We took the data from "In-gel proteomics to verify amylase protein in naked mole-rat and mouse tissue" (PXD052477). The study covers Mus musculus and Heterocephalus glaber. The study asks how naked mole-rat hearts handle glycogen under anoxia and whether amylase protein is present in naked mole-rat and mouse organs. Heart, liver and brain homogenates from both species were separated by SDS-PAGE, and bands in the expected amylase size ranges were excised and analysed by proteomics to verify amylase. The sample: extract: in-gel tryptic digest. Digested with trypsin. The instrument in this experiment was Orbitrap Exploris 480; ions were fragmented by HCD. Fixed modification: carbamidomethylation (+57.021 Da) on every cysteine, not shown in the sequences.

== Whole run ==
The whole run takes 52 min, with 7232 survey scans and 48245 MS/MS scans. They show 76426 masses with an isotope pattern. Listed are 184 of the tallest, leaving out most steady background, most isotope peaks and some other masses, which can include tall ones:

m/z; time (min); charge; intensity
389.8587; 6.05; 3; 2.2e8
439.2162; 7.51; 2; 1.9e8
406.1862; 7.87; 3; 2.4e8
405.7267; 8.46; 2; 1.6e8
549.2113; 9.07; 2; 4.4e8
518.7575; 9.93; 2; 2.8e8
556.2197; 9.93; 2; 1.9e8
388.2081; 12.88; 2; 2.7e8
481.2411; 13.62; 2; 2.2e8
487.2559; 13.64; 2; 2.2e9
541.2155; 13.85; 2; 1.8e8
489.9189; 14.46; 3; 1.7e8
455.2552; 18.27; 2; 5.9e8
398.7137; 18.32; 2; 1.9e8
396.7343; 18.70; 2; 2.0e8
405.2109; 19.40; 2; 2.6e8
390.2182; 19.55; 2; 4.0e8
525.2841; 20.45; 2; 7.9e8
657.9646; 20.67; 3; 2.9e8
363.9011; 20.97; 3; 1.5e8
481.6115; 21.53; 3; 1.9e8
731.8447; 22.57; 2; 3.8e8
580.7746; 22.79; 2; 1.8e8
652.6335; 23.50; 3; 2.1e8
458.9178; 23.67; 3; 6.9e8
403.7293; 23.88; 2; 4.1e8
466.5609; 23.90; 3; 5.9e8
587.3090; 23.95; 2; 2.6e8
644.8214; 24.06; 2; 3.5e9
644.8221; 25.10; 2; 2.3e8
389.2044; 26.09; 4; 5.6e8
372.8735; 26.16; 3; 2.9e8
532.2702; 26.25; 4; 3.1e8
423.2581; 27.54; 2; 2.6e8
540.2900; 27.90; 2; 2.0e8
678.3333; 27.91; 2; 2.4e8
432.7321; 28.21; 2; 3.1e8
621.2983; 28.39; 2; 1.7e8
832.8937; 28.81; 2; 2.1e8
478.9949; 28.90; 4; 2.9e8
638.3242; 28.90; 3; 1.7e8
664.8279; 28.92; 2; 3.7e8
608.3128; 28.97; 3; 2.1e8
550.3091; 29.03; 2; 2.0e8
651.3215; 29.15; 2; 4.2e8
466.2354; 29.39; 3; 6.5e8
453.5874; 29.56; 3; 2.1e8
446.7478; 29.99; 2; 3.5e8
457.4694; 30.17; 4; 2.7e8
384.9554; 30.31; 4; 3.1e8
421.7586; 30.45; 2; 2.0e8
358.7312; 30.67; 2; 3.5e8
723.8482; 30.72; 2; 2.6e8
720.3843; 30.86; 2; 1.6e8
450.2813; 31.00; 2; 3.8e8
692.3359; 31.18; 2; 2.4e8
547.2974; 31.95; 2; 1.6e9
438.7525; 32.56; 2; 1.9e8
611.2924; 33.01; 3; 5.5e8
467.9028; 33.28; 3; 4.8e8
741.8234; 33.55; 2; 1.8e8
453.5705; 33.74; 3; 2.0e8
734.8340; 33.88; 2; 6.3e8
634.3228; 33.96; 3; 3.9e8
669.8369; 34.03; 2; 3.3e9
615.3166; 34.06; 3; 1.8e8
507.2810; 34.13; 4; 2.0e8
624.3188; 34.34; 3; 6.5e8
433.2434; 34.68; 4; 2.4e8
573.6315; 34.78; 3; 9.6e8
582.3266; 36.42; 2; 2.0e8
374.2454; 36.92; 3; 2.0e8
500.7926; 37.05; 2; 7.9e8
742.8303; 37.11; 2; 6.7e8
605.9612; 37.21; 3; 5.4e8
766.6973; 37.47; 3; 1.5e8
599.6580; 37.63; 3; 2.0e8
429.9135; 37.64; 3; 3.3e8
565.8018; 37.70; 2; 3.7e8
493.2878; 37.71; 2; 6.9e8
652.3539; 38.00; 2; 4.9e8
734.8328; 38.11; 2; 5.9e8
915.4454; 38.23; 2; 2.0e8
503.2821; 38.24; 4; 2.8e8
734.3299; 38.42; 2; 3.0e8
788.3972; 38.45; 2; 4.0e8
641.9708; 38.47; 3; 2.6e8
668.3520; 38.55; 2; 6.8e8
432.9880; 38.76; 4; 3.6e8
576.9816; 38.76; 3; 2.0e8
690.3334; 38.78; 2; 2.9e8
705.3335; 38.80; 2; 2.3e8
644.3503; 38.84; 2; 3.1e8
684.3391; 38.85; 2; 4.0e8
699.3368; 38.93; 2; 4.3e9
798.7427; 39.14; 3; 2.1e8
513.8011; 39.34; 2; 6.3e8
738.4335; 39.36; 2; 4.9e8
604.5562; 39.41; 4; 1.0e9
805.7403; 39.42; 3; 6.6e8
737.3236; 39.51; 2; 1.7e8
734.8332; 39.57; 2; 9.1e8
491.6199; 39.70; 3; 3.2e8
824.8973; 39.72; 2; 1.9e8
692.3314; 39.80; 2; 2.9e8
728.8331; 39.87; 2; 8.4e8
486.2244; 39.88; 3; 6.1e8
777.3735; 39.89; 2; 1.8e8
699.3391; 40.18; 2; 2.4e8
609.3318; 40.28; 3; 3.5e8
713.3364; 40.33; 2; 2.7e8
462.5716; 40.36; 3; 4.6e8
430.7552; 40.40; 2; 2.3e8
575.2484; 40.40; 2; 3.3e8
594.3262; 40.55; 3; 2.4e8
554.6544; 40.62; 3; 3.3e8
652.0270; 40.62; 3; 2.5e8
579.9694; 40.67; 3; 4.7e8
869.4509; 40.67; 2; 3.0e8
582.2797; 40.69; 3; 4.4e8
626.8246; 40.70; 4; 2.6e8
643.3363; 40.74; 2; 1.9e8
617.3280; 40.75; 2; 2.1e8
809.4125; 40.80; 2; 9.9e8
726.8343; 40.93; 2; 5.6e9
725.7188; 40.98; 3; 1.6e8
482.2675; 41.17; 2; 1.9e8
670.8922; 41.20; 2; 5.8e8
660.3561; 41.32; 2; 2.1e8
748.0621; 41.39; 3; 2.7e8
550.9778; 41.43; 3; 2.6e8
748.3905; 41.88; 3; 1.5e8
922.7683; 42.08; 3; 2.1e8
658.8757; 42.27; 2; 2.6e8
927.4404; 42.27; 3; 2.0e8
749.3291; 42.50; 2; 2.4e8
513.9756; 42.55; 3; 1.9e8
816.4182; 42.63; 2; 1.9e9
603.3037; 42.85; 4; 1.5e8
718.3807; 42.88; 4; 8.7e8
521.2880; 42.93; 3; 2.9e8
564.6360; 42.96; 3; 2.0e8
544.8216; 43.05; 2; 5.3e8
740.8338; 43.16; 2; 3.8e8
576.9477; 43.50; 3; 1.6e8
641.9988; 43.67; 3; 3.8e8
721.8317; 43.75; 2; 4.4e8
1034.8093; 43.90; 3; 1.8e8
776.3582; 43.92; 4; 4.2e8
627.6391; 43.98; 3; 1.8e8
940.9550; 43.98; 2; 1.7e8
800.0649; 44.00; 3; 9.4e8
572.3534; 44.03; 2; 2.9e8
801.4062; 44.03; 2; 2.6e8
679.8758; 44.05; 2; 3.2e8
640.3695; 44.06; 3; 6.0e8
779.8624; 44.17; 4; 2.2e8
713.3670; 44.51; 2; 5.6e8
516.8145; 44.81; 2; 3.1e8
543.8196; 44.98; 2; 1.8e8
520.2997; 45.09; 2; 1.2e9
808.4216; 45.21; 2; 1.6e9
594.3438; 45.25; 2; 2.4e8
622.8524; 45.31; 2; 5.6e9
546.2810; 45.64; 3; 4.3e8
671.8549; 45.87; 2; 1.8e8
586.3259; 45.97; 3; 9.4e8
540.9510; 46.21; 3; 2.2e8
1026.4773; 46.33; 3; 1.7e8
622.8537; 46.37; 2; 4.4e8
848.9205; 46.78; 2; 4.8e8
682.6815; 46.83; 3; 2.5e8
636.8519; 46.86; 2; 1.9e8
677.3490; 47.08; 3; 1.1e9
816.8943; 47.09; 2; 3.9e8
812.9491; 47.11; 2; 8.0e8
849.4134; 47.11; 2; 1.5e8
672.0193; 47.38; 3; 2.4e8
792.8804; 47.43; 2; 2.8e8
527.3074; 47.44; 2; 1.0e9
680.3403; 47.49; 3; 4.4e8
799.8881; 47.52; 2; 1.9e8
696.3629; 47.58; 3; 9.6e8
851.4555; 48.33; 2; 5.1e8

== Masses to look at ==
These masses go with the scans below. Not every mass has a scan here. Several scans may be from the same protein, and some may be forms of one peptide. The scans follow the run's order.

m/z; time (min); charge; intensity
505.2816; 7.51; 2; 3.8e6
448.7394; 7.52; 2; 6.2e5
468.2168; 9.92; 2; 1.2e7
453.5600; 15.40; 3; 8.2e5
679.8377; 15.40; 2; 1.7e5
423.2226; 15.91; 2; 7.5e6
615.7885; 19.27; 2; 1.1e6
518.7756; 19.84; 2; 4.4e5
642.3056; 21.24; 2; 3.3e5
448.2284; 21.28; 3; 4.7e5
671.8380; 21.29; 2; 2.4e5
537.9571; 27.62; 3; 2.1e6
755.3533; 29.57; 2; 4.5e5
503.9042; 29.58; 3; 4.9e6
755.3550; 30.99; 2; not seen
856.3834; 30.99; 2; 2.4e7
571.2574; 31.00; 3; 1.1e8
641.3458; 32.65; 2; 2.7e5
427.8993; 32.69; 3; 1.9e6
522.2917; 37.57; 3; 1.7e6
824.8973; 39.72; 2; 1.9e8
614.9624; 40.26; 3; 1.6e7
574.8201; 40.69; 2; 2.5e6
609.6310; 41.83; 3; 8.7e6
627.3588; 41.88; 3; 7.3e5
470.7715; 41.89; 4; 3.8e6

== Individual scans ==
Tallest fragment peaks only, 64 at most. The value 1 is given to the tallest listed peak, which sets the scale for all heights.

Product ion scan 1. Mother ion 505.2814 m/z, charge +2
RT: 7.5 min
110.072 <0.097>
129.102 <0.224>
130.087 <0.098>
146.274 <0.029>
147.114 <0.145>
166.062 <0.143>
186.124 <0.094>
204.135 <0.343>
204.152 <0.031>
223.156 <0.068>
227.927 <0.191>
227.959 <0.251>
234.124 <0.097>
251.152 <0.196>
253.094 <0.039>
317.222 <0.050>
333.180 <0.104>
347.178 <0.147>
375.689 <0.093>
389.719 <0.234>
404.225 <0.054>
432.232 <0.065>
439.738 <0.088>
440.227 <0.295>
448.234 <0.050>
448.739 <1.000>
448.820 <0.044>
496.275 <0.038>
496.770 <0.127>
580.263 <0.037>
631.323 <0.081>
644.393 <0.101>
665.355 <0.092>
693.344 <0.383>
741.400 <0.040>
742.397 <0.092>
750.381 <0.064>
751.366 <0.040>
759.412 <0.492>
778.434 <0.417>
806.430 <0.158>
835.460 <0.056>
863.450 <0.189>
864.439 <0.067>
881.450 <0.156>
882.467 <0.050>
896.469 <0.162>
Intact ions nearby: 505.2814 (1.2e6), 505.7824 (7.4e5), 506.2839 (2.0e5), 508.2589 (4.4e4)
Fragment matches: 147.114 -> y1; 204.135 -> y2; 317.222 -> y3; 644.393 -> y6; 759.412 -> y7; 896.469 -> y8; 448.739 -> y8(2+); 251.152 -> b2; 693.344 -> b6; 347.178 -> b6(2+); 806.430 -> b7; 863.450 -> b8; 432.232 -> b8(2+); 129.102 -> y1-18; 130.087 -> y1-17; 186.124 -> y2-18; 741.400 -> y7-18; 742.397 -> y7-17; 439.738 -> y8-18(2+); 440.227 -> y8-17(2+); 223.156 -> a2; 665.355 -> a6; 778.434 -> a7; 835.460 -> a8; 496.275 -> precursor-18(2+); 496.770 -> precursor-17(2+); 253.094 -> int(HD); 110.072 -> Imm-H
Proposed sequence: IHDRGNIGK (prob. 99%)
Source protein: Synaptic vesicle membrane protein VAT-1 homolog-like (Vat1l, Q80TB8, Mus musculus)

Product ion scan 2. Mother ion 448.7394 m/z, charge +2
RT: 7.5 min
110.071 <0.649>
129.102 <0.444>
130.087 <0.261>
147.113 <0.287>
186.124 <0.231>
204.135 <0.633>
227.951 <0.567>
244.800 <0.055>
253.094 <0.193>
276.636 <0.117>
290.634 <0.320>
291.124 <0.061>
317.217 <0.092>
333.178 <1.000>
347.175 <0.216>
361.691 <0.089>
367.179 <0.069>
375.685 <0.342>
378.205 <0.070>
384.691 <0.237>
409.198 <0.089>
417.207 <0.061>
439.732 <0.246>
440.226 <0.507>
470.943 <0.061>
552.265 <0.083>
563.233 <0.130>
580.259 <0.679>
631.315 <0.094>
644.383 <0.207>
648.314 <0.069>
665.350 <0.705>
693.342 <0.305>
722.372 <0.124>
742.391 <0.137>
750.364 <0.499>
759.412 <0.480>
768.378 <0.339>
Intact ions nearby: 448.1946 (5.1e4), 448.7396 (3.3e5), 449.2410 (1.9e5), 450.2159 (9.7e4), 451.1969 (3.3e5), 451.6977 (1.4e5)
Compared with scan 1, the neutral mass is about 113.08 Da lighter. The two peak together, so the shorter may have broken off the longer in the ion source. The peaks in common include scan 1's y1, y2, y3, y6 and y7. Moved by the same mass, divided by the ion's charge: scan 1's b6 to 580.259 (b5 here), b6(2+) to 290.634 (b5(2+) here), b7 to 693.342 (b6 here), b8 to 750.364 (b7 here), b8(2+) to 375.685 (b7(2+) here).
Fragment matches: 147.113 -> y1; 204.135 -> y2; 317.217 -> y3; 644.383 -> y6; 759.412 -> y7; 253.094 -> b2; 409.198 -> b3; 580.259 -> b5; 290.634 -> b5(2+); 693.342 -> b6; 347.175 -> b6(2+); 750.364 -> b7; 375.685 -> b7(2+); 129.102 -> y1-18; 130.087 -> y1-17; 186.124 -> y2-18; 742.391 -> y7-17; 563.233 -> b5-17; 552.265 -> a5; 665.350 -> a6; 722.372 -> a7; 439.732 -> precursor-18(2+); 440.226 -> precursor-17(2+); 110.071 -> Imm-H
Proposed sequence: HDRGNIGK (prob. 99%)
Source protein: Synaptic vesicle membrane protein VAT-1 homolog-like (Vat1l, Q80TB8, Mus musculus)

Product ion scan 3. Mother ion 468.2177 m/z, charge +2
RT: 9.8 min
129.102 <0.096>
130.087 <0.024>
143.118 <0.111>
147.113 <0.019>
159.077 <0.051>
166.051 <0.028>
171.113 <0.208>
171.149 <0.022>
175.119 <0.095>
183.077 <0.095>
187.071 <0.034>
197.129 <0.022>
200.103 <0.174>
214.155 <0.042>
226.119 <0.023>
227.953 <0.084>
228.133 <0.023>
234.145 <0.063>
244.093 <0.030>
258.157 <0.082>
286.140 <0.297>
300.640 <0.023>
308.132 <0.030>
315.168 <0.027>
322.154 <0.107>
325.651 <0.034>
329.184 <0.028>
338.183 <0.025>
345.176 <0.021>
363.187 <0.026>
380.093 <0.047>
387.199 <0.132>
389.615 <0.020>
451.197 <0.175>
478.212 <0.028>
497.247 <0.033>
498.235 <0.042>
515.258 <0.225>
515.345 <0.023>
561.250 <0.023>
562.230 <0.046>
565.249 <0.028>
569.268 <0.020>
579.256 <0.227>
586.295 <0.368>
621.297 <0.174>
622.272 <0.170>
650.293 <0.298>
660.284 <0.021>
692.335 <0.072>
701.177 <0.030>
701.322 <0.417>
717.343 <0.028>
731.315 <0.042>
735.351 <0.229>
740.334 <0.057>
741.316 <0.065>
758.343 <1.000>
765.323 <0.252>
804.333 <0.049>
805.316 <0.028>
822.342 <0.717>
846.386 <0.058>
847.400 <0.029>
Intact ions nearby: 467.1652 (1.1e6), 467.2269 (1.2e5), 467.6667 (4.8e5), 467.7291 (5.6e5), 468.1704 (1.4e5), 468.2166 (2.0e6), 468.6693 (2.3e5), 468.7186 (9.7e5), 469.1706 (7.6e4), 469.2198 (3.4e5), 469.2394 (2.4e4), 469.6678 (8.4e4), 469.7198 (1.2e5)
Fragment matches: 175.119 -> y1; 322.154 -> y2; 451.197 -> y3; 579.256 -> y4; 650.293 -> y5; 325.651 -> y5(2+); 765.323 -> y6; 822.342 -> y7; 171.113 -> b2; 286.140 -> b3; 258.157 -> y2-64; 387.199 -> y3-64; 515.258 -> y4-64; 561.250 -> y4-18; 562.230 -> y4-17; 586.295 -> y5-64; 701.322 -> y6-64; 758.343 -> y7-64; 804.333 -> y7-18; 805.316 -> y7-17; 143.118 -> a2; 244.093 -> int(GDA)
Proposed sequence: LGDAQEM(ox)R (prob. 99%)
Source protein: Synaptic vesicle membrane protein VAT-1 homolog-like (Vat1l, Q80TB8, Mus musculus)

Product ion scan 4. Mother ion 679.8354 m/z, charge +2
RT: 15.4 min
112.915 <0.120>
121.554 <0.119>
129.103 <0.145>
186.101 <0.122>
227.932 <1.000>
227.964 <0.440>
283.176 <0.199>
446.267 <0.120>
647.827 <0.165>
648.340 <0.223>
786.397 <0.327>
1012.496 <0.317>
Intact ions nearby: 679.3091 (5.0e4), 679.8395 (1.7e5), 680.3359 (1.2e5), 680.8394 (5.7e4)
Fragment matches: 446.267 -> y4; 786.397 -> y7; 1012.496 -> y9; 129.103 -> y1-18; 283.176 -> b3-64
Proposed sequence: KAM(ox)PEPQDGELK (prob. 90%)
Source protein: Synaptic vesicle membrane protein VAT-1 homolog-like (Vat1l, Q80TB8, Mus musculus)

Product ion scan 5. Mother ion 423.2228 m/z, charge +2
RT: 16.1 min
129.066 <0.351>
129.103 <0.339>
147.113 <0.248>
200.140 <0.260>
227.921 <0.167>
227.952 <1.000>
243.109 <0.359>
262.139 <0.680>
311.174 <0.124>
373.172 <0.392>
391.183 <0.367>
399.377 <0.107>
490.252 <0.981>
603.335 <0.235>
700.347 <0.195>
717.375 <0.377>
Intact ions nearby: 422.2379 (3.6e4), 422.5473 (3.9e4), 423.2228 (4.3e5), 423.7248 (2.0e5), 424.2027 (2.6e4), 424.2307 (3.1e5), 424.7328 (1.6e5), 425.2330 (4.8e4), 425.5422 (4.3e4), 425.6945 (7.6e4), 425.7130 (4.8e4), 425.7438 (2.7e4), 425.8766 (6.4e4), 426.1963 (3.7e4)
Fragment matches: 147.113 -> y1; 262.139 -> y2; 391.183 -> y3; 490.252 -> y4; 603.335 -> y5; 717.375 -> y6; 129.066 -> b2; 243.109 -> b3; 129.103 -> y1-18; 373.172 -> y3-18; 700.347 -> y6-17
Proposed sequence: GANIVEDK (prob. 99%)
Source protein: Glutamate dehydrogenase 1, mitochondrial (GLUD1, A0A0P6J7T9, Heterocephalus glaber)

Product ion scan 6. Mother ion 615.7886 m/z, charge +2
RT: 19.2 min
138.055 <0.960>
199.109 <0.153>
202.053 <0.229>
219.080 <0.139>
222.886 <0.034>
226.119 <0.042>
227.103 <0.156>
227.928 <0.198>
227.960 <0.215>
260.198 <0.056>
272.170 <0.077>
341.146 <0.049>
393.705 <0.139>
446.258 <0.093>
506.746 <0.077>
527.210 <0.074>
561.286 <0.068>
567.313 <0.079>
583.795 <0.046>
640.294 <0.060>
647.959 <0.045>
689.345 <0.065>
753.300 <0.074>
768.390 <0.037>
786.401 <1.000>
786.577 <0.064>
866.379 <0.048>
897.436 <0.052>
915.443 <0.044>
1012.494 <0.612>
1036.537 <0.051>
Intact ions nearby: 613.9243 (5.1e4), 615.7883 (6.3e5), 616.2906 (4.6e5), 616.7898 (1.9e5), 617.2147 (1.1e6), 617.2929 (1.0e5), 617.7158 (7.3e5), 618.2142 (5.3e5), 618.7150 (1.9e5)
Against scan 4, this peptide measures about 128.09 Da lighter. Shared peaks include scan 4's y4, y7 and y9.
Fragment matches: 260.198 -> y2; 446.258 -> y4; 561.286 -> y5; 689.345 -> y6; 786.401 -> y7; 393.705 -> y7(2+); 915.443 -> y8; 1012.494 -> y9; 506.746 -> y9(2+); 219.080 -> b2; 768.390 -> y7-18; 897.436 -> y8-18; 199.109 -> int(PE-28); 226.119 -> int(PQ); 227.103 -> int(PE); 341.146 -> int(PQD); 527.210 -> int(PQDGE); 640.294 -> int(PQDGEL)
Proposed sequence: AM(ox)PEPQDGELK (prob. 99%)
Source protein: Synaptic vesicle membrane protein VAT-1 homolog-like (Vat1l, Q80TB8, Mus musculus)

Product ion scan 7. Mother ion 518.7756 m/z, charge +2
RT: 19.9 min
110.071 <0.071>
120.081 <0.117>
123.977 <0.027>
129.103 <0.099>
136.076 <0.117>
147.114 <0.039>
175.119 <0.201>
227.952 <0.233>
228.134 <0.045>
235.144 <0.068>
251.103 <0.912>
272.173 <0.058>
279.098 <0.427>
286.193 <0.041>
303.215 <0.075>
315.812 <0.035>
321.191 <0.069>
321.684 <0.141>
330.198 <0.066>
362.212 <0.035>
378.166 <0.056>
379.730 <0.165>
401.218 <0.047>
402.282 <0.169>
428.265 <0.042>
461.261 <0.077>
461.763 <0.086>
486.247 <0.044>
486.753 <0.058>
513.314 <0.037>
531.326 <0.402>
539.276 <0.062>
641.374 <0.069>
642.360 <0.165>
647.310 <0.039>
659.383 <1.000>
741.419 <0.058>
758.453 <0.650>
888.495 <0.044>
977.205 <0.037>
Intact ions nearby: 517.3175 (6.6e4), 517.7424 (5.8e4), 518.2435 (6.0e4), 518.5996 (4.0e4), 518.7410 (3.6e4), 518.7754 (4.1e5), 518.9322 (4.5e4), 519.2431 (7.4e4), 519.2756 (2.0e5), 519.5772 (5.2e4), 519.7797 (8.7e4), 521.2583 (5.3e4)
Fragment matches: 175.119 -> y1; 303.215 -> y2; 402.282 -> y3; 531.326 -> y4; 659.383 -> y5; 330.198 -> y5(2+); 758.453 -> y6; 379.730 -> y6(2+); 461.261 -> y7(2+); 279.098 -> b2; 378.166 -> b3; 513.314 -> y4-18; 641.374 -> y5-18; 642.360 -> y5-17; 321.191 -> y5-18(2+); 321.684 -> y5-17(2+); 741.419 -> y6-17; 251.103 -> a2; 228.134 -> int(VQ); 136.076 -> Imm-Y; 461.763 -> y7(2+) isotope
Proposed sequence: DYVQEVKR (prob. 99%)
Source protein: Synaptic vesicle membrane protein VAT-1 homolog-like (Vat1l, Q80TB8, Mus musculus)

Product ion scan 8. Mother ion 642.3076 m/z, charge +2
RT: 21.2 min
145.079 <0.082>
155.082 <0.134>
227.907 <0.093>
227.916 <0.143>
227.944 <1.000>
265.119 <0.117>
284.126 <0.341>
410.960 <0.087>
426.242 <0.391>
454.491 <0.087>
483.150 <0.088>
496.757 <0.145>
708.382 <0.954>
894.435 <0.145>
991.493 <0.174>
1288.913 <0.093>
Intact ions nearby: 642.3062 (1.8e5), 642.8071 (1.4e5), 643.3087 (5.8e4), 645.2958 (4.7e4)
Fragment matches: 426.242 -> y4; 708.382 -> y7; 894.435 -> y9; 991.493 -> y10; 265.119 -> a2; 155.082 -> int(PG); 284.126 -> int(PGE)
Proposed sequence: EYPGEPGQPPGR (prob. 90%)
Source protein: Voltage-dependent L-type calcium channel subunit beta-1 (GW7_09588, G5BRW2, Heterocephalus glaber)

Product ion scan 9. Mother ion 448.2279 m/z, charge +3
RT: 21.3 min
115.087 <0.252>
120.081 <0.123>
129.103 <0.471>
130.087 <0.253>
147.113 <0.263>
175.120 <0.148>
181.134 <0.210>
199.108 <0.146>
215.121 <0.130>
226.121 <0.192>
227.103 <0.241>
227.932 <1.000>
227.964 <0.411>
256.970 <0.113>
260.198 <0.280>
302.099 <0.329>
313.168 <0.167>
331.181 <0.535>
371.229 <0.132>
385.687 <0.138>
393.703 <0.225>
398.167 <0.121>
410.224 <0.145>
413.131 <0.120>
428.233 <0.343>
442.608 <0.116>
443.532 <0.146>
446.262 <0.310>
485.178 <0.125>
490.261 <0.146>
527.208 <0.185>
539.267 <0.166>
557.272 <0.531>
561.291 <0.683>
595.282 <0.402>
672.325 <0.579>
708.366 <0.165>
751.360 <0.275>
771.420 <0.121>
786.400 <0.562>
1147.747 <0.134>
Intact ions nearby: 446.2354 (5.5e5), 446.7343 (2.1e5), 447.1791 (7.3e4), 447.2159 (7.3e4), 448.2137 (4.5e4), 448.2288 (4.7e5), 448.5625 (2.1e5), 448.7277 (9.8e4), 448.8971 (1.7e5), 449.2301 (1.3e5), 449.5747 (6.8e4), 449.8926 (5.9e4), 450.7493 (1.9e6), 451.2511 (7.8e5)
Relative to scan 6, the neutral mass is about 112.10 Da heavier. Shared peaks include scan 6's y2, y4, y5, y7 and y7(2+). Moved by the same mass: scan 6's b2 to 331.181 (b3 here).
Fragment matches: 147.113 -> y1; 260.198 -> y2; 446.262 -> y4; 561.291 -> y5; 786.400 -> y7; 393.703 -> y7(2+); 331.181 -> b3; 428.233 -> b4; 557.272 -> b5; 129.103 -> y1-18; 130.087 -> y1-17; 371.229 -> y3-18; 215.121 -> y4-17(2+); 672.325 -> y6-17; 313.168 -> b3-18; 410.224 -> b4-18; 539.267 -> b5-18; 199.108 -> int(PE-28); 226.121 -> int(PQ); 227.103 -> int(PE); 302.099 -> int(DGE); 398.167 -> int(PQDG); 527.208 -> int(PQDGE)
Proposed sequence: KAMPEPQDGELK (prob. 99%)
Source protein: Synaptic vesicle membrane protein VAT-1 homolog-like (Vat1l, Q80TB8, Mus musculus)

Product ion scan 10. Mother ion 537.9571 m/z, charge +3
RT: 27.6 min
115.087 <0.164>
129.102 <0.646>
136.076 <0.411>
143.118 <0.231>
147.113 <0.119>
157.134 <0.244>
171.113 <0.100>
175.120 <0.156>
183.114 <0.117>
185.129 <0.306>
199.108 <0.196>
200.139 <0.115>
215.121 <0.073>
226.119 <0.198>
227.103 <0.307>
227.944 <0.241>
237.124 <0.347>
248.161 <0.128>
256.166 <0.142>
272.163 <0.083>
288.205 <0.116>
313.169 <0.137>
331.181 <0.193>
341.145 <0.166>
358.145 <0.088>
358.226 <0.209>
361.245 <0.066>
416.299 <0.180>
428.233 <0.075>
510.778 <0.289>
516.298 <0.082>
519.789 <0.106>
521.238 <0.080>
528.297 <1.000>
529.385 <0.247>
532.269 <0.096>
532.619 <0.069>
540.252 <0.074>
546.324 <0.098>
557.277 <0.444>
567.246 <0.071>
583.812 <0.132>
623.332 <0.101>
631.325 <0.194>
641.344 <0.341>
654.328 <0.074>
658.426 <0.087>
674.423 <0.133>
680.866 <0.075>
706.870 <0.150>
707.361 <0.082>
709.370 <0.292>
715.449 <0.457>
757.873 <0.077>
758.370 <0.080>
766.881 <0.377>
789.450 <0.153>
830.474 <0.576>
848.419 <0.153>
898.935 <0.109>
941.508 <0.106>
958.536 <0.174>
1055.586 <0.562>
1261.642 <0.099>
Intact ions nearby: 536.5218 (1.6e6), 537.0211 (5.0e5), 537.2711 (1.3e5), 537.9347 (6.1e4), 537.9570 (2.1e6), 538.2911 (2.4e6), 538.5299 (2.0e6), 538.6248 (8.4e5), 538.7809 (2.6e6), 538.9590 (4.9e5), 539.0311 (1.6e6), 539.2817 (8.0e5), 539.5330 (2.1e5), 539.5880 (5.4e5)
Relative to scan 9, this peptide measures about 269.19 Da heavier. Recurring here: that scan's b3, b4 and b5. Shifted by that mass: that scan's y1 to 416.299 (y3 here), y2 to 529.385 (y4 here), y4 to 715.449 (y6 here), y5 to 830.474 (y7 here), y7 to 1055.586 (y9 here).
Fragment matches: 175.120 -> y1; 288.205 -> y2; 416.299 -> y3; 529.385 -> y4; 658.426 -> y5; 715.449 -> y6; 358.226 -> y6(2+); 830.474 -> y7; 958.536 -> y8; 1055.586 -> y9; 528.297 -> y9(2+); 641.344 -> y11(2+); 706.870 -> y12(2+); 200.139 -> b2; 331.181 -> b3; 428.233 -> b4; 557.277 -> b5; 654.328 -> b6; 941.508 -> y8-17; 519.789 -> y9-17(2+); 583.812 -> y10-18(2+); 183.114 -> b2-17; 313.169 -> b3-18; 540.252 -> b5-17; 199.108 -> int(PE-28); 226.119 -> int(PQ); 227.103 -> int(PE); 341.145 -> int(PQD); 358.145 -> int(MPE); 567.246 -> int(PEPQD)
Proposed sequence: KAMPEPQDGELKIR (prob. 99%)
Source protein: Synaptic vesicle membrane protein VAT-1 homolog-like (Vat1l, Q80TB8, Mus musculus)

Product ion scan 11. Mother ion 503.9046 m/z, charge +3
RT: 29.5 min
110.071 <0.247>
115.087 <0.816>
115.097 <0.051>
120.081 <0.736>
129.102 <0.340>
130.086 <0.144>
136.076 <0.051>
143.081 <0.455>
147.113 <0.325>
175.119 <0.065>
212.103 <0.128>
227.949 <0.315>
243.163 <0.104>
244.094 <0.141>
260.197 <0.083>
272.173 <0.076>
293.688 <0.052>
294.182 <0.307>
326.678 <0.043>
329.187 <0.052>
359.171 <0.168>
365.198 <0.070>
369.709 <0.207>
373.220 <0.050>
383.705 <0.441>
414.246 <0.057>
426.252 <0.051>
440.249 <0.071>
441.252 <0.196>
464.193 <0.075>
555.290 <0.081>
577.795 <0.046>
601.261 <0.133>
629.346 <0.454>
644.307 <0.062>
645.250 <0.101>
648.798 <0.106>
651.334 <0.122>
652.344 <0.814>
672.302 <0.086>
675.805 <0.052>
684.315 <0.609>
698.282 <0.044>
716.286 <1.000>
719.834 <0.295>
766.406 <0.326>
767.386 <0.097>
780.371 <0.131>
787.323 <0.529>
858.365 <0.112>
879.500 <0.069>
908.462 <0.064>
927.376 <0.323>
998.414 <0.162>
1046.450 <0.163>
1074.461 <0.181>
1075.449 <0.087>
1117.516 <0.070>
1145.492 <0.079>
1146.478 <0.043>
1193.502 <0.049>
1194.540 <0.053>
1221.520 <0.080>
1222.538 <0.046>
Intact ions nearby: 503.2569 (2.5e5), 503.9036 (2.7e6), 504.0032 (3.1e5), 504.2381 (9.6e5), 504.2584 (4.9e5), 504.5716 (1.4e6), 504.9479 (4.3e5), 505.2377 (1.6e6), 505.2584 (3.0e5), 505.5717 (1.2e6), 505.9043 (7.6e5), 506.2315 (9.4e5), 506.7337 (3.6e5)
Fragment matches: 147.113 -> y1; 294.182 -> y2; 441.252 -> y3; 555.290 -> y4; 652.344 -> y5; 326.678 -> y5(2+); 767.386 -> y6; 648.798 -> y10(2+); 684.315 -> y11(2+); 719.834 -> y12(2+); 143.081 -> b2; 858.365 -> b8; 129.102 -> y1-18; 130.086 -> y1-17; 675.805 -> y11-17(2+); 115.087 -> a2; 212.103 -> int(PN); 359.171 -> int(PNF); 120.081 -> Imm-F
Proposed sequence: AAAEREDDPNFFK (prob. 99%)
Source protein: Glutamate dehydrogenase 1, mitochondrial (GLUD1, A0A0P6J7T9, Heterocephalus glaber)

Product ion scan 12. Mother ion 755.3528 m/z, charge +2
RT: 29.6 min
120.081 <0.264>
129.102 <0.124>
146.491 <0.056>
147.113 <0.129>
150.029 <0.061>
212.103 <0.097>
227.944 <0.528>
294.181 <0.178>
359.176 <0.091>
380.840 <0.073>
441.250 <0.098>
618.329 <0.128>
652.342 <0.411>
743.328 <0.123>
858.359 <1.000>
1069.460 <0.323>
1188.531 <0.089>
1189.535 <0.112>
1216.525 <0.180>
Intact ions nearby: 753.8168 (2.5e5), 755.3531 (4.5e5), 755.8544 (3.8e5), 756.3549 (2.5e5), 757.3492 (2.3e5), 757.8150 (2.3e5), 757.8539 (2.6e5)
Same neutral mass as scan 11, in a different charge state and at about the same time. Recurring here: scan 11's b8, y1, y2, y3 and y5.
Fragment matches: 147.113 -> y1; 294.181 -> y2; 441.250 -> y3; 652.342 -> y5; 743.328 -> b7; 858.359 -> b8; 1069.460 -> b10; 1216.525 -> b11; 129.102 -> y1-18; 1188.531 -> a11; 212.103 -> int(PN); 120.081 -> Imm-F; 1189.535 -> a11 isotope
Proposed sequence: AAAEREDDPNFFK (prob. 90%)
Source protein: Glutamate dehydrogenase 1, mitochondrial (GLUD1, A0A0P6J7T9, Heterocephalus glaber)

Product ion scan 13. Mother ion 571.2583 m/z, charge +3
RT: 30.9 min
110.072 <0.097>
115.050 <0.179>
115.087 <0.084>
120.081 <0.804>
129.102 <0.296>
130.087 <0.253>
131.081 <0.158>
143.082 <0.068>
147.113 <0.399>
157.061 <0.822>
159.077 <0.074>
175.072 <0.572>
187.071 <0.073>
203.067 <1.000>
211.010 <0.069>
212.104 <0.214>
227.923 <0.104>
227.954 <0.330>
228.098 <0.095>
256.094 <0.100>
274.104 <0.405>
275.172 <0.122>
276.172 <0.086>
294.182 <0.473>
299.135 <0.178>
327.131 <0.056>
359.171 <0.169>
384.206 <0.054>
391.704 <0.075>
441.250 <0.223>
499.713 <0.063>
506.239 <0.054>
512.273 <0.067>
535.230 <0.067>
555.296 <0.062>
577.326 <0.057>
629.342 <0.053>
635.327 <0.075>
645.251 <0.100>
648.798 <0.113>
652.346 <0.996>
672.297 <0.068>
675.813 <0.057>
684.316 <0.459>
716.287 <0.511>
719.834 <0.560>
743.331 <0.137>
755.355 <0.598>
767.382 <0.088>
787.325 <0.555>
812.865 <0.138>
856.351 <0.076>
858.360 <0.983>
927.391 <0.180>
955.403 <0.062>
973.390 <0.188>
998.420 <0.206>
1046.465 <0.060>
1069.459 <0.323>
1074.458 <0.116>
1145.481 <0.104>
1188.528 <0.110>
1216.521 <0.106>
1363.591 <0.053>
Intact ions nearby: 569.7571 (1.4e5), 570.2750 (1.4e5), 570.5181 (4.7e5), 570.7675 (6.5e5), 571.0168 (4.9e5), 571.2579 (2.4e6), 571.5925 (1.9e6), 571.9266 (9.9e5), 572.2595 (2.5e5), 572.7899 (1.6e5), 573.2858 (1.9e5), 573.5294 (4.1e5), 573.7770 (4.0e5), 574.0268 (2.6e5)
Compared with scan 11, this peptide measures about 202.06 Da heavier. Shared peaks include that scan's y1, y2, y3, y4, y5, y10(2+), y11(2+) and y12(2+).
Fragment matches: 147.113 -> y1; 294.182 -> y2; 441.250 -> y3; 555.296 -> y4; 652.346 -> y5; 648.798 -> y10(2+); 684.316 -> y11(2+); 719.834 -> y12(2+); 755.355 -> y13(2+); 812.865 -> y14(2+); 203.067 -> b2; 274.104 -> b3; 129.102 -> y1-18; 130.087 -> y1-17; 276.172 -> y2-18; 256.094 -> b3-18; 327.131 -> b4-18; 175.072 -> a2; 115.087 -> int(AA-28); 143.082 -> int(AA); 159.077 -> int(DA-28); 187.071 -> int(DA); 212.104 -> int(PN); 359.171 -> int(PNF); 506.239 -> int(PNFF); 120.081 -> Imm-F
Proposed sequence: SDAAAEREDDPNFFK (prob. 99%)
Source protein: Glutamate dehydrogenase 1, mitochondrial (GLUD1, A0A0P6J7T9, Heterocephalus glaber)

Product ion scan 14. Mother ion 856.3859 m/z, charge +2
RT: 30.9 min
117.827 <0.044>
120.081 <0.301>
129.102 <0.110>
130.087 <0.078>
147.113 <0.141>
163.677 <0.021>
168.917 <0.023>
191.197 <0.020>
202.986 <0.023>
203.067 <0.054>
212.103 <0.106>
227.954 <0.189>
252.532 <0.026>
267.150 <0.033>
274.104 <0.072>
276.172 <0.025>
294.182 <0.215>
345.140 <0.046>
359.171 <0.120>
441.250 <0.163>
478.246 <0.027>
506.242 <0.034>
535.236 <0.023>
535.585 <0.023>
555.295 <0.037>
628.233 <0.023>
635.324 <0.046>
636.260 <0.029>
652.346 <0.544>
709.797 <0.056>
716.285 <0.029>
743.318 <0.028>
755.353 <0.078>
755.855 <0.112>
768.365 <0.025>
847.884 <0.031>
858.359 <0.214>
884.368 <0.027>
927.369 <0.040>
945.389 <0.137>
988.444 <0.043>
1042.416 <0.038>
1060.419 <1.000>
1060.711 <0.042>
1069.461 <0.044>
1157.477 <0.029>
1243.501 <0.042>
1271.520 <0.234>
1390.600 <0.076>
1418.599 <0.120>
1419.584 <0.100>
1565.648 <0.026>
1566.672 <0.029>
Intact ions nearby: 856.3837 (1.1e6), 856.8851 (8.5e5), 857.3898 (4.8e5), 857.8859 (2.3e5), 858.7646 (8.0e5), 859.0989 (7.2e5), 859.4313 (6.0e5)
Same neutral mass as scan 13, at another charge and at about the same time. Recurring here: that scan's b2, b3, y1, y2, y3, y4, y5 and y13(2+).
Fragment matches: 147.113 -> y1; 294.182 -> y2; 441.250 -> y3; 555.295 -> y4; 652.346 -> y5; 755.353 -> y13(2+); 203.067 -> b2; 274.104 -> b3; 345.140 -> b4; 945.389 -> b9; 1060.419 -> b10; 1157.477 -> b11; 1271.520 -> b12; 636.260 -> b12(2+); 1418.599 -> b13; 709.797 -> b13(2+); 1565.648 -> b14; 129.102 -> y1-18; 130.087 -> y1-17; 276.172 -> y2-18; 635.324 -> y5-17; 1042.416 -> b10-18; 212.103 -> int(PN); 359.171 -> int(PNF); 506.242 -> int(PNFF); 120.081 -> Imm-F; 755.855 -> y13(2+) isotope
Proposed sequence: SDAAAEREDDPNFFK (prob. 99%)
Source protein: Glutamate dehydrogenase 1, mitochondrial (GLUD1, A0A0P6J7T9, Heterocephalus glaber)

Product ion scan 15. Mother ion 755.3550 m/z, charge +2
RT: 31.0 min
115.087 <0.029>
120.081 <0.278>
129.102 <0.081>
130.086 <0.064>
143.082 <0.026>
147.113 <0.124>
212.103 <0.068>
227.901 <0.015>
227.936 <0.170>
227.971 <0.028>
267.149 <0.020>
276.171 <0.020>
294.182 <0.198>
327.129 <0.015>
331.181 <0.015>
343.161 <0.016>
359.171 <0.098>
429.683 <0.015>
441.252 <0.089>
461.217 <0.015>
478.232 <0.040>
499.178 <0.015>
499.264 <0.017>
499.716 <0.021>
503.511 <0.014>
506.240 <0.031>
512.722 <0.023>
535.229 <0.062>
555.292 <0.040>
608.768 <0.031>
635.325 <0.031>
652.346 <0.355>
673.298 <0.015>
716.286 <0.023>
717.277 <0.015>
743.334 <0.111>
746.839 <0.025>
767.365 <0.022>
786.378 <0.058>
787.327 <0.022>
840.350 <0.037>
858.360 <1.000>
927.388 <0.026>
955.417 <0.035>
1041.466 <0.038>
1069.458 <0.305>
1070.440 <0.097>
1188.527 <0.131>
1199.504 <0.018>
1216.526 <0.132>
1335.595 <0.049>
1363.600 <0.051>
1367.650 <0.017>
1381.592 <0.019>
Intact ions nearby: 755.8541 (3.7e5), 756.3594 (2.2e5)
Same neutral mass as scan 11, at another charge. Shared peaks include scan 11's b2, b8, y1, y2, y3, y4 and y5.
Fragment matches: 147.113 -> y1; 294.182 -> y2; 441.252 -> y3; 555.292 -> y4; 652.346 -> y5; 767.365 -> y6; 143.082 -> b2; 343.161 -> b4; 499.264 -> b5; 743.334 -> b7; 858.360 -> b8; 429.683 -> b8(2+); 955.417 -> b9; 1069.458 -> b10; 535.229 -> b10(2+); 1216.526 -> b11; 608.768 -> b11(2+); 1363.600 -> b12; 129.102 -> y1-18; 130.086 -> y1-17; 276.171 -> y2-18; 635.325 -> y5-17; 840.350 -> b8-18; 1199.504 -> b11-17; 673.298 -> b12-18(2+); 115.087 -> a2; 1041.466 -> a10; 1188.527 -> a11; 1335.595 -> a12; 746.839 -> precursor-17(2+); 212.103 -> int(PN); 327.129 -> int(DPN); 359.171 -> int(PNF); 506.240 -> int(PNFF); 120.081 -> Imm-F
Proposed sequence: AAAEREDDPNFFK (prob. 99%)
Source protein: Glutamate dehydrogenase 1, mitochondrial (GLUD1, A0A0P6J7T9, Heterocephalus glaber)

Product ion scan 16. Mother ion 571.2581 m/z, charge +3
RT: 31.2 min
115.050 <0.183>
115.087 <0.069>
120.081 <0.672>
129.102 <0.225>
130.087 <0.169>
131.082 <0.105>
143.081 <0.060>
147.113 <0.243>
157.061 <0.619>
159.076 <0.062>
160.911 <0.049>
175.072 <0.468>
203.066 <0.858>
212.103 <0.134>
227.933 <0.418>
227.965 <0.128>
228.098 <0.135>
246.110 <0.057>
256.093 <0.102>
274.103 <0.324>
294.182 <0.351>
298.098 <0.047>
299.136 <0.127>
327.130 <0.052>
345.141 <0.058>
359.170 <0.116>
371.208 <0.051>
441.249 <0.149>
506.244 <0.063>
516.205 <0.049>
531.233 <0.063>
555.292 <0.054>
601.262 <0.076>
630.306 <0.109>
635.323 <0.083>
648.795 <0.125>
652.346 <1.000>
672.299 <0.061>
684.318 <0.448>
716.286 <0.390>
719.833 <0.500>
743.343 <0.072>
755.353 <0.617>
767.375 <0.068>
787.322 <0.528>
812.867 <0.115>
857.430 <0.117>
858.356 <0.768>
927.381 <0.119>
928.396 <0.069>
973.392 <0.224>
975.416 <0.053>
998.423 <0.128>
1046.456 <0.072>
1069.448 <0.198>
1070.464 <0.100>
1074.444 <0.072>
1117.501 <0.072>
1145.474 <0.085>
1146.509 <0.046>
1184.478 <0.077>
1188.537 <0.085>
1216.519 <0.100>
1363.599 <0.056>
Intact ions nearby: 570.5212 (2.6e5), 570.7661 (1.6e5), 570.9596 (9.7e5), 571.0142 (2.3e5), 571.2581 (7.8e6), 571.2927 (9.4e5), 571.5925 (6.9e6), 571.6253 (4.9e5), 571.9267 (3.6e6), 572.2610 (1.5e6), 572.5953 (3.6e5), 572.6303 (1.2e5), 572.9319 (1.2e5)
Same precursor as scan 13 and at about the same time. The peaks in common include scan 13's y3, y4, y5, y10(2+), y11(2+), y12(2+), y13(2+) and y14(2+).
Fragment matches: 147.113 -> y1; 294.182 -> y2; 441.249 -> y3; 555.292 -> y4; 652.346 -> y5; 767.375 -> y6; 648.795 -> y10(2+); 684.318 -> y11(2+); 719.833 -> y12(2+); 755.353 -> y13(2+); 812.867 -> y14(2+); 203.066 -> b2; 274.103 -> b3; 345.141 -> b4; 129.102 -> y1-18; 130.087 -> y1-17; 635.323 -> y5-17; 256.093 -> b3-18; 327.130 -> b4-18; 927.381 -> b9-18; 175.072 -> a2; 246.110 -> a3; 115.087 -> int(AA-28); 143.081 -> int(AA); 212.103 -> int(PN); 359.170 -> int(PNF); 506.244 -> int(PNFF); 516.205 -> int(REDD); 120.081 -> Imm-F
Proposed sequence: SDAAAEREDDPNFFK (prob. 99%)
Source protein: Glutamate dehydrogenase 1, mitochondrial (GLUD1, A0A0P6J7T9, Heterocephalus glaber)

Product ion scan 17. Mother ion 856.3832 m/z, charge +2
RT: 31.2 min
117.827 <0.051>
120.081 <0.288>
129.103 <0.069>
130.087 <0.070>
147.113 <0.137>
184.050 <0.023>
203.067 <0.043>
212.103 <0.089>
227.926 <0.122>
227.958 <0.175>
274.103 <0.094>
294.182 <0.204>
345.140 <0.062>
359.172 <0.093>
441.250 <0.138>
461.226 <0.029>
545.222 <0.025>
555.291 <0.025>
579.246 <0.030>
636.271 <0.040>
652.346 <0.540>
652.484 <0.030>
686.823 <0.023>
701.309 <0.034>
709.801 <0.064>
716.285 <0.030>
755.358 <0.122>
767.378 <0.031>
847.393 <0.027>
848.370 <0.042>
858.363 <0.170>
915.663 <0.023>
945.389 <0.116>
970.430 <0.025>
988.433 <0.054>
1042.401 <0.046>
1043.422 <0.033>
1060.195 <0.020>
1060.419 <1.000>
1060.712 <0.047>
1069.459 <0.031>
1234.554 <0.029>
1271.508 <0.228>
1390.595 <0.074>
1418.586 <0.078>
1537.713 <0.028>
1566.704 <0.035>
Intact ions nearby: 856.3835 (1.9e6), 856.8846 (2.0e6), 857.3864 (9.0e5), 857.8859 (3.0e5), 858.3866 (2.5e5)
The same neutral mass as scan 16, at another charge and at about the same time. The peaks in common include that scan's b4, y1, y2, y3, y4, y5, y6 and y13(2+).
Fragment matches: 147.113 -> y1; 294.182 -> y2; 441.250 -> y3; 555.291 -> y4; 652.346 -> y5; 767.378 -> y6; 755.358 -> y13(2+); 203.067 -> b2; 274.103 -> b3; 345.140 -> b4; 545.222 -> b6; 945.389 -> b9; 1060.419 -> b10; 579.246 -> b11(2+); 1271.508 -> b12; 1418.586 -> b13; 709.801 -> b13(2+); 129.103 -> y1-18; 130.087 -> y1-17; 1042.401 -> b10-18; 1390.595 -> a13; 212.103 -> int(PN); 359.172 -> int(PNF); 120.081 -> Imm-F
Proposed sequence: SDAAAEREDDPNFFK (prob. 99%)
Source protein: Glutamate dehydrogenase 1, mitochondrial (GLUD1, A0A0P6J7T9, Heterocephalus glaber)

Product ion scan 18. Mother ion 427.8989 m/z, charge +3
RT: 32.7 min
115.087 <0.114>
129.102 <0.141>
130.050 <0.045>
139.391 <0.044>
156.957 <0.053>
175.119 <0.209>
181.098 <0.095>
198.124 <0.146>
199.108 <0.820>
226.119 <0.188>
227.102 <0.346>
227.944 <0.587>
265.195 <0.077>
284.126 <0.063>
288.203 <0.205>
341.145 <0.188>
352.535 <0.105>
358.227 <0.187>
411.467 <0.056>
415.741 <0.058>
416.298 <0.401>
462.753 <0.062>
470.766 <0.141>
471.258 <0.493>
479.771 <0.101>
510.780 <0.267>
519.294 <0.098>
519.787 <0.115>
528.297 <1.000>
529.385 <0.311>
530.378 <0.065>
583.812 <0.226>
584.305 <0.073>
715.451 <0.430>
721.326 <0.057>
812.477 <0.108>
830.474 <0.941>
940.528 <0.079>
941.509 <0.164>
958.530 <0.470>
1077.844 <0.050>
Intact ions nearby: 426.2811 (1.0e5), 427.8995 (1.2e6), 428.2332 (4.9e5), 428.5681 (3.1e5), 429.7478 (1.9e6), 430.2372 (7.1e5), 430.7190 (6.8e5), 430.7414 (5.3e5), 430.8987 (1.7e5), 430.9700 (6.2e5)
Relative to scan 10, the neutral mass is about 330.17 Da lighter. Recurring here: that scan's y2, y3, y4, y6, y6(2+), y7, y8 and y9(2+). Shifted by that mass: scan 10's b5 to 227.102 (b2 here).
Fragment matches: 175.119 -> y1; 288.203 -> y2; 416.298 -> y3; 529.385 -> y4; 265.195 -> y4(2+); 715.451 -> y6; 358.227 -> y6(2+); 830.474 -> y7; 415.741 -> y7(2+); 958.530 -> y8; 479.771 -> y8(2+); 528.297 -> y9(2+); 352.535 -> y9(3+); 227.102 -> b2; 940.528 -> y8-18; 941.509 -> y8-17; 470.766 -> y8-18(2+); 471.258 -> y8-17(2+); 519.294 -> y9-18(2+); 519.787 -> y9-17(2+); 583.812 -> y10-18(2+); 584.305 -> y10-17(2+); 199.108 -> a2; 198.124 -> int(PQ-28); 226.119 -> int(PQ); 341.145 -> int(PQD)
Proposed sequence: PEPQDGELKIR (prob. 99%)
Source protein: Synaptic vesicle membrane protein VAT-1 homolog-like (Vat1l, Q80TB8, Mus musculus)

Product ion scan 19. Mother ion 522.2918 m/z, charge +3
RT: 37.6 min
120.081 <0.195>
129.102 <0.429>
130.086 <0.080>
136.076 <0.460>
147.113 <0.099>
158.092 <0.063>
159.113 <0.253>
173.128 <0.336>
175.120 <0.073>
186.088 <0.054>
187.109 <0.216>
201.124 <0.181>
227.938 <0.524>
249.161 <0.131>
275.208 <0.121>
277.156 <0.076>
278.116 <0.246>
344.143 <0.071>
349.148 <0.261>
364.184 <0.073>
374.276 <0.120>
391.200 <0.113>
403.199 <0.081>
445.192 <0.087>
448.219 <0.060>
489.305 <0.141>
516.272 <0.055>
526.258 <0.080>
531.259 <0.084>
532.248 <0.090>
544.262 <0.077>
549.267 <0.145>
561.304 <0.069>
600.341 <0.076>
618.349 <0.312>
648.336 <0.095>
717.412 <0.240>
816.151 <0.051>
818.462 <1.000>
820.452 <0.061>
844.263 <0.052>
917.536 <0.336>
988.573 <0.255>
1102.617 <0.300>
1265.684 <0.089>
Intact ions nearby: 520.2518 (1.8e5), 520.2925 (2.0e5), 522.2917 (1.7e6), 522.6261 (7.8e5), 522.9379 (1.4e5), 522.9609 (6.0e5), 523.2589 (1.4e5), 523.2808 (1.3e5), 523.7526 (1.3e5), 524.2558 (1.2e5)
Fragment matches: 147.113 -> y1; 275.208 -> y2; 374.276 -> y3; 489.305 -> y4; 618.349 -> y5; 717.412 -> y6; 818.462 -> y7; 917.536 -> y8; 988.573 -> y9; 1102.617 -> y10; 1265.684 -> y11; 187.109 -> b2; 648.336 -> b6; 129.102 -> y1-18; 130.086 -> y1-17; 600.341 -> y5-18; 159.113 -> a2; 158.092 -> int(NA-28); 173.128 -> int(SL-28); 186.088 -> int(NA); 201.124 -> int(SL); 249.161 -> int(LY-28); 277.156 -> int(LY); 278.116 -> int(YN); 391.200 -> int(LYN); 445.192 -> int(TVED); 448.219 -> int(YNAV); 136.076 -> Imm-Y
Proposed sequence: VSLYNAVTVEDVKK (prob. 99%)
Source protein: Phosphoserine aminotransferase (PSAT1, A0A0P6JGB1, Heterocephalus glaber)

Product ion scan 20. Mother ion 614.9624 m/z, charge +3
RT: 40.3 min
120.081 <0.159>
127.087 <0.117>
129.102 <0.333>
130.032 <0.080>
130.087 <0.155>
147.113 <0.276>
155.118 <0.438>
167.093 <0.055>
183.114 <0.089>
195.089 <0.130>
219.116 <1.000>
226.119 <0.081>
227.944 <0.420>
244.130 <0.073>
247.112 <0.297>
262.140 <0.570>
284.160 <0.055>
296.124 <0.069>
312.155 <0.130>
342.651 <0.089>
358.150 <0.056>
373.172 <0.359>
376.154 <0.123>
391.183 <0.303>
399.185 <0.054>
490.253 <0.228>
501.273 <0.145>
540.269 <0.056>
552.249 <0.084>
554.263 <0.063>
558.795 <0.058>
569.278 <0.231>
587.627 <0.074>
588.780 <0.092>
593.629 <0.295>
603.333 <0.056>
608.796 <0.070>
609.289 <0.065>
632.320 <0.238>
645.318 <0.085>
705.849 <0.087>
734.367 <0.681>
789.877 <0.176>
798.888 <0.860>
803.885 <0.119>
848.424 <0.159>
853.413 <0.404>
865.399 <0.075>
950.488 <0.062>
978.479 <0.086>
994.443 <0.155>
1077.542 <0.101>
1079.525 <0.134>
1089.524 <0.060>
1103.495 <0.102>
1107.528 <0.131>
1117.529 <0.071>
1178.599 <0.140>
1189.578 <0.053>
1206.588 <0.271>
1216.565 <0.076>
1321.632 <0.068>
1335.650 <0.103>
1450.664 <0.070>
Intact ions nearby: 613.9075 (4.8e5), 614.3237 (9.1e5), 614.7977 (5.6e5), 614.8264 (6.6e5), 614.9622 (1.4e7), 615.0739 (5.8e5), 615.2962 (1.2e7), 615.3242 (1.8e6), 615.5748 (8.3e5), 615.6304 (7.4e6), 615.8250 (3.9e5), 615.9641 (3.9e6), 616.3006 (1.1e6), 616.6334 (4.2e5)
Compared with scan 5, the neutral mass is about 997.43 Da heavier. Shared peaks include that scan's y1, y2, y3, y4 and y5.
Fragment matches: 147.113 -> y1; 262.140 -> y2; 391.183 -> y3; 490.253 -> y4; 603.333 -> y5; 501.273 -> y9(2+); 632.320 -> y11(2+); 705.849 -> y12(2+); 734.367 -> y13(2+); 798.888 -> y14(2+); 848.424 -> y15(2+); 247.112 -> b2; 376.154 -> b3; 129.102 -> y1-18; 130.087 -> y1-17; 244.130 -> y2-18; 373.172 -> y3-18; 789.877 -> y14-18(2+); 183.114 -> b2-64; 312.155 -> b3-64; 219.116 -> a2; 593.629 -> precursor-64(3+); 609.289 -> precursor-17(3+); 120.081 -> Imm-F
Proposed sequence: M(ox)VEGFFDRGANIVEDK (prob. 99%)
Source protein: Glutamate dehydrogenase 1, mitochondrial (GLUD1, A0A0P6J7T9, Heterocephalus glaber)

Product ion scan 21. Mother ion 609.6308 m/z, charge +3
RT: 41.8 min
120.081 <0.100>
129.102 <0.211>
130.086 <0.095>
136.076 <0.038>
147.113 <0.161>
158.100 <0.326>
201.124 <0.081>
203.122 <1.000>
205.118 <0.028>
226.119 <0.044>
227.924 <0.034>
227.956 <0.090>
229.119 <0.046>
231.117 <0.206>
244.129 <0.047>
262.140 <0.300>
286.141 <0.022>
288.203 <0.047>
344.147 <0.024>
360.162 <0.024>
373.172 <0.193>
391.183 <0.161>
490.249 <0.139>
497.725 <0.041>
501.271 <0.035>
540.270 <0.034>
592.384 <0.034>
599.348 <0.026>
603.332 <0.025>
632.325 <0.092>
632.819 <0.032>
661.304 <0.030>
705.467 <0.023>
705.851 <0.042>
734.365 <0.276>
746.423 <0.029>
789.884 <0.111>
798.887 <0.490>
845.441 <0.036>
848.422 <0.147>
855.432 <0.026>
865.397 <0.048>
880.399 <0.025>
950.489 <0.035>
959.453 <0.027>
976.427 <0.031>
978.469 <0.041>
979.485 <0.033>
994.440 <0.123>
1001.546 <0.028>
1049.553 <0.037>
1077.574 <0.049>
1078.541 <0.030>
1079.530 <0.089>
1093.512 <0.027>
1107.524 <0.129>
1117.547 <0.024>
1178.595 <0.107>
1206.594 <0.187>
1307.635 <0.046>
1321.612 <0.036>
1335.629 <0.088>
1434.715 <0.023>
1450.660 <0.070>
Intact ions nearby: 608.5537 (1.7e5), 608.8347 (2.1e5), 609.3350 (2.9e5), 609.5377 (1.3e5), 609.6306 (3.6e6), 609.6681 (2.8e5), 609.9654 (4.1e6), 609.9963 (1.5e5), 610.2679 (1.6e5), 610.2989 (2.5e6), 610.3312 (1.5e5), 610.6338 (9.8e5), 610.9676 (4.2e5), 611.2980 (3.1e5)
Compared with scan 20, this peptide measures about 15.99 Da lighter. Shared peaks include that scan's y4, y5, y9(2+), y11(2+), y12(2+), y13(2+), y14(2+) and y15(2+). Moved by the same mass: that scan's b2 to 231.117, b3 to 360.162.
Fragment matches: 147.113 -> y1; 262.140 -> y2; 391.183 -> y3; 490.249 -> y4; 603.332 -> y5; 845.441 -> y8; 1001.546 -> y9; 501.271 -> y9(2+); 632.325 -> y11(2+); 705.851 -> y12(2+); 734.365 -> y13(2+); 798.887 -> y14(2+); 848.422 -> y15(2+); 231.117 -> b2; 360.162 -> b3; 129.102 -> y1-18; 130.086 -> y1-17; 244.129 -> y2-18; 373.172 -> y3-18; 789.884 -> y14-18(2+); 203.122 -> a2; 201.124 -> int(VE-28); 229.119 -> int(VE); 286.141 -> int(VEG); 344.147 -> int(VED); 120.081 -> Imm-F
Proposed sequence: MVEGFFDRGANIVEDK (prob. 99%)
Source protein: Glutamate dehydrogenase 1, mitochondrial (GLUD1, A0A0P6J7T9, Heterocephalus glaber)

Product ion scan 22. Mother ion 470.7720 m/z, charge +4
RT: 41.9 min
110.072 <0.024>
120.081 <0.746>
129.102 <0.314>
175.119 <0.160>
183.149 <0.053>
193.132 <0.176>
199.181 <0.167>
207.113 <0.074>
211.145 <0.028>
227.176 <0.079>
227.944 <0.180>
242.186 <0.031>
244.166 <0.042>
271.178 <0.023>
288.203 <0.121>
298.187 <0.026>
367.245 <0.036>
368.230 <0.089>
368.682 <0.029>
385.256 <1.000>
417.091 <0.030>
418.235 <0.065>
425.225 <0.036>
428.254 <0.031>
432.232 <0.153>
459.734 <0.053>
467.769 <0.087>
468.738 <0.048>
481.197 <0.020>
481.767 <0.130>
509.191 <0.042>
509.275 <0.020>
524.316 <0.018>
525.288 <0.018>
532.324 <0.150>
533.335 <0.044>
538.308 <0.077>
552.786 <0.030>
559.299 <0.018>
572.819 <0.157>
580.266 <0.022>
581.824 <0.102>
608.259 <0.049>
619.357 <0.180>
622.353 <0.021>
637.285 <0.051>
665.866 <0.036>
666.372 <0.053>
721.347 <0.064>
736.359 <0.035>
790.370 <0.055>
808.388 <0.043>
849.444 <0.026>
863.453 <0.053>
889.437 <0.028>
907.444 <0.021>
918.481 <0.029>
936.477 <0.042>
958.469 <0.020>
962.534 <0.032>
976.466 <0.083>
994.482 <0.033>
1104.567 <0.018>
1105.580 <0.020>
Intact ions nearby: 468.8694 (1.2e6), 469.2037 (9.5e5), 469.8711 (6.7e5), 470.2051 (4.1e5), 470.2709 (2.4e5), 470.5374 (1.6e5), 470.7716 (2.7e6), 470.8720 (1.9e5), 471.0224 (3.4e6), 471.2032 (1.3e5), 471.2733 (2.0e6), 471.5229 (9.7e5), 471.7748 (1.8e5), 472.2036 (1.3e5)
Fragment matches: 175.119 -> y1; 288.203 -> y2; 385.256 -> y3; 193.132 -> y3(2+); 532.324 -> y4; 619.357 -> y5; 509.275 -> y13(3+); 227.176 -> b2; 863.453 -> b7; 432.232 -> b7(2+); 962.534 -> b8; 481.767 -> b8(2+); 538.308 -> b9(2+); 581.824 -> b10(2+); 271.178 -> y2-17; 367.245 -> y3-18; 368.230 -> y3-17; 572.819 -> b10-18(2+); 622.353 -> b11-18(2+); 665.866 -> b12-18(2+); 199.181 -> a2; 183.149 -> int(PI-28); 211.145 -> int(PI); 242.186 -> int(IK); 509.191 -> int(PCNH); 608.259 -> int(PCNHV); 721.347 -> int(PCNHVL); 110.072 -> Imm-H; 120.081 -> Imm-F; 666.372 -> b12-18(2+) isotope
Proposed sequence: IIKPCNHVLSVSFPIR (prob. 99%)
Source protein: Glutamate dehydrogenase 1, mitochondrial (GLUD1, A0A0P6J7T9, Heterocephalus glaber)

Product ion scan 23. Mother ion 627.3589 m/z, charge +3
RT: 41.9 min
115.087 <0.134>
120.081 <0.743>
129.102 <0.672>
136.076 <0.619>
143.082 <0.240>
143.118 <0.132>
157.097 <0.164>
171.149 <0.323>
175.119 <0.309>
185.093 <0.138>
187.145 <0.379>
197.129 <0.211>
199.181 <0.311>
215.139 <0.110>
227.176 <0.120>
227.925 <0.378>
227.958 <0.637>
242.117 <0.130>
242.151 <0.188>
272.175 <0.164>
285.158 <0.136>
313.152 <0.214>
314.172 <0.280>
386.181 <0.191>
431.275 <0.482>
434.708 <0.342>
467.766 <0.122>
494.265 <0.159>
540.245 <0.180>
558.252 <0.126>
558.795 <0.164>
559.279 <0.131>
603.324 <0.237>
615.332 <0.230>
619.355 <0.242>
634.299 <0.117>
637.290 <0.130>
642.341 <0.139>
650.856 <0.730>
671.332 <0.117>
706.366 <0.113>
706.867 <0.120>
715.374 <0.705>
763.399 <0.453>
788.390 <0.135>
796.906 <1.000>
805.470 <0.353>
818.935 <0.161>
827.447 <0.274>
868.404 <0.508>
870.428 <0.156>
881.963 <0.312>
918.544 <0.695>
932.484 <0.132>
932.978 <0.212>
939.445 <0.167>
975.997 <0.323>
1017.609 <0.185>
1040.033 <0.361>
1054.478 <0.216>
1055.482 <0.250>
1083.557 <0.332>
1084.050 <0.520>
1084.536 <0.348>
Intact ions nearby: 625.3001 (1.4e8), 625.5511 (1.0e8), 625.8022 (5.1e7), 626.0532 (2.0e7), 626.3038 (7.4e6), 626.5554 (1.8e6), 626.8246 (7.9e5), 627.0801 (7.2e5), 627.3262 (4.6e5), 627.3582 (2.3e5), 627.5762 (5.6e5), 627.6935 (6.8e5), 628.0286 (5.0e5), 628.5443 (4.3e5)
The same neutral mass as scan 22, at another charge and at about the same time. Recurring here: scan 22's b2, y1 and y5.
Fragment matches: 175.119 -> y1; 619.355 -> y5; 918.544 -> y8; 1017.609 -> y9; 763.399 -> y13(2+); 827.447 -> y14(2+); 227.176 -> b2; 706.366 -> y12-17(2+); 818.935 -> y14-17(2+); 199.181 -> a2; 120.081 -> Imm-F; 706.867 -> y12-17(2+) isotope
Proposed sequence: IIKPCNHVLSVSFPIR (prob. 90%)
Source protein: Glutamate dehydrogenase 1, mitochondrial (GLUD1, A0A0P6J7T9, Heterocephalus glaber)

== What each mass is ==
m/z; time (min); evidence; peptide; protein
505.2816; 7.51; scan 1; IHDRGNIGK; Vat1l
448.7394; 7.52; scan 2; HDRGNIGK; Vat1l
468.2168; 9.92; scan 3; LGDAQEM(ox)R; Vat1l
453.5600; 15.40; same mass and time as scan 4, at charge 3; KAM(ox)PEPQDGELK; Vat1l
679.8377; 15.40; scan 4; KAM(ox)PEPQDGELK; Vat1l
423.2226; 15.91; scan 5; GANIVEDK; GLUD1
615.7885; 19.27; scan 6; AM(ox)PEPQDGELK; Vat1l
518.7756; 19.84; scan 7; DYVQEVKR; Vat1l
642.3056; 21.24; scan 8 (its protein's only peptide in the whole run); EYPGEPGQPPGR; Voltage-dependent L-type calcium channel subunit beta-1 (G5BRW2) (rests on one peptide)
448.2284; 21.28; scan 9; KAMPEPQDGELK; Vat1l
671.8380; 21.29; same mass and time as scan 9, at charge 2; KAMPEPQDGELK; Vat1l
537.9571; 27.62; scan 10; KAMPEPQDGELKIR; Vat1l
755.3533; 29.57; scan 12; AAAEREDDPNFFK; GLUD1
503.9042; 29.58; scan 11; AAAEREDDPNFFK; GLUD1
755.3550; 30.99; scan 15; AAAEREDDPNFFK; GLUD1
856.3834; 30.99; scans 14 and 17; SDAAAEREDDPNFFK; GLUD1
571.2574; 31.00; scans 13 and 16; SDAAAEREDDPNFFK; GLUD1
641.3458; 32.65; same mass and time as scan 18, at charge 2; PEPQDGELKIR; Vat1l
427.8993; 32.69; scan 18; PEPQDGELKIR; Vat1l
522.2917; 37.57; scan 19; VSLYNAVTVEDVKK; PSAT1
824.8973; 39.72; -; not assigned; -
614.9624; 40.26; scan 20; M(ox)VEGFFDRGANIVEDK; GLUD1
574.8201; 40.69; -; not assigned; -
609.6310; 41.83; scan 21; MVEGFFDRGANIVEDK; GLUD1
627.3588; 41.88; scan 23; IIKPCNHVLSVSFPIR; GLUD1
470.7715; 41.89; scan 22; IIKPCNHVLSVSFPIR; GLUD1

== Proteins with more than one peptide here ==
- Scans 1, 2, 3, 4, 6, 7, 9, 10 and 18: 8 peptides of Synaptic vesicle membrane protein VAT-1 homolog-like (Vat1l, Q80TB8, Mus musculus). These scans cover residues 34-41, 59-72, 232-239 and 365-373 of its 417 residues.
- Scans 5, 11, 12, 13, 14, 15, 16, 17, 20, 21, 22 and 23: 5 peptides of Glutamate dehydrogenase 1, mitochondrial (GLUD1, A0A0P6J7T9, Heterocephalus glaber). These scans cover residues 50-80 and 104-119 of its 554 residues.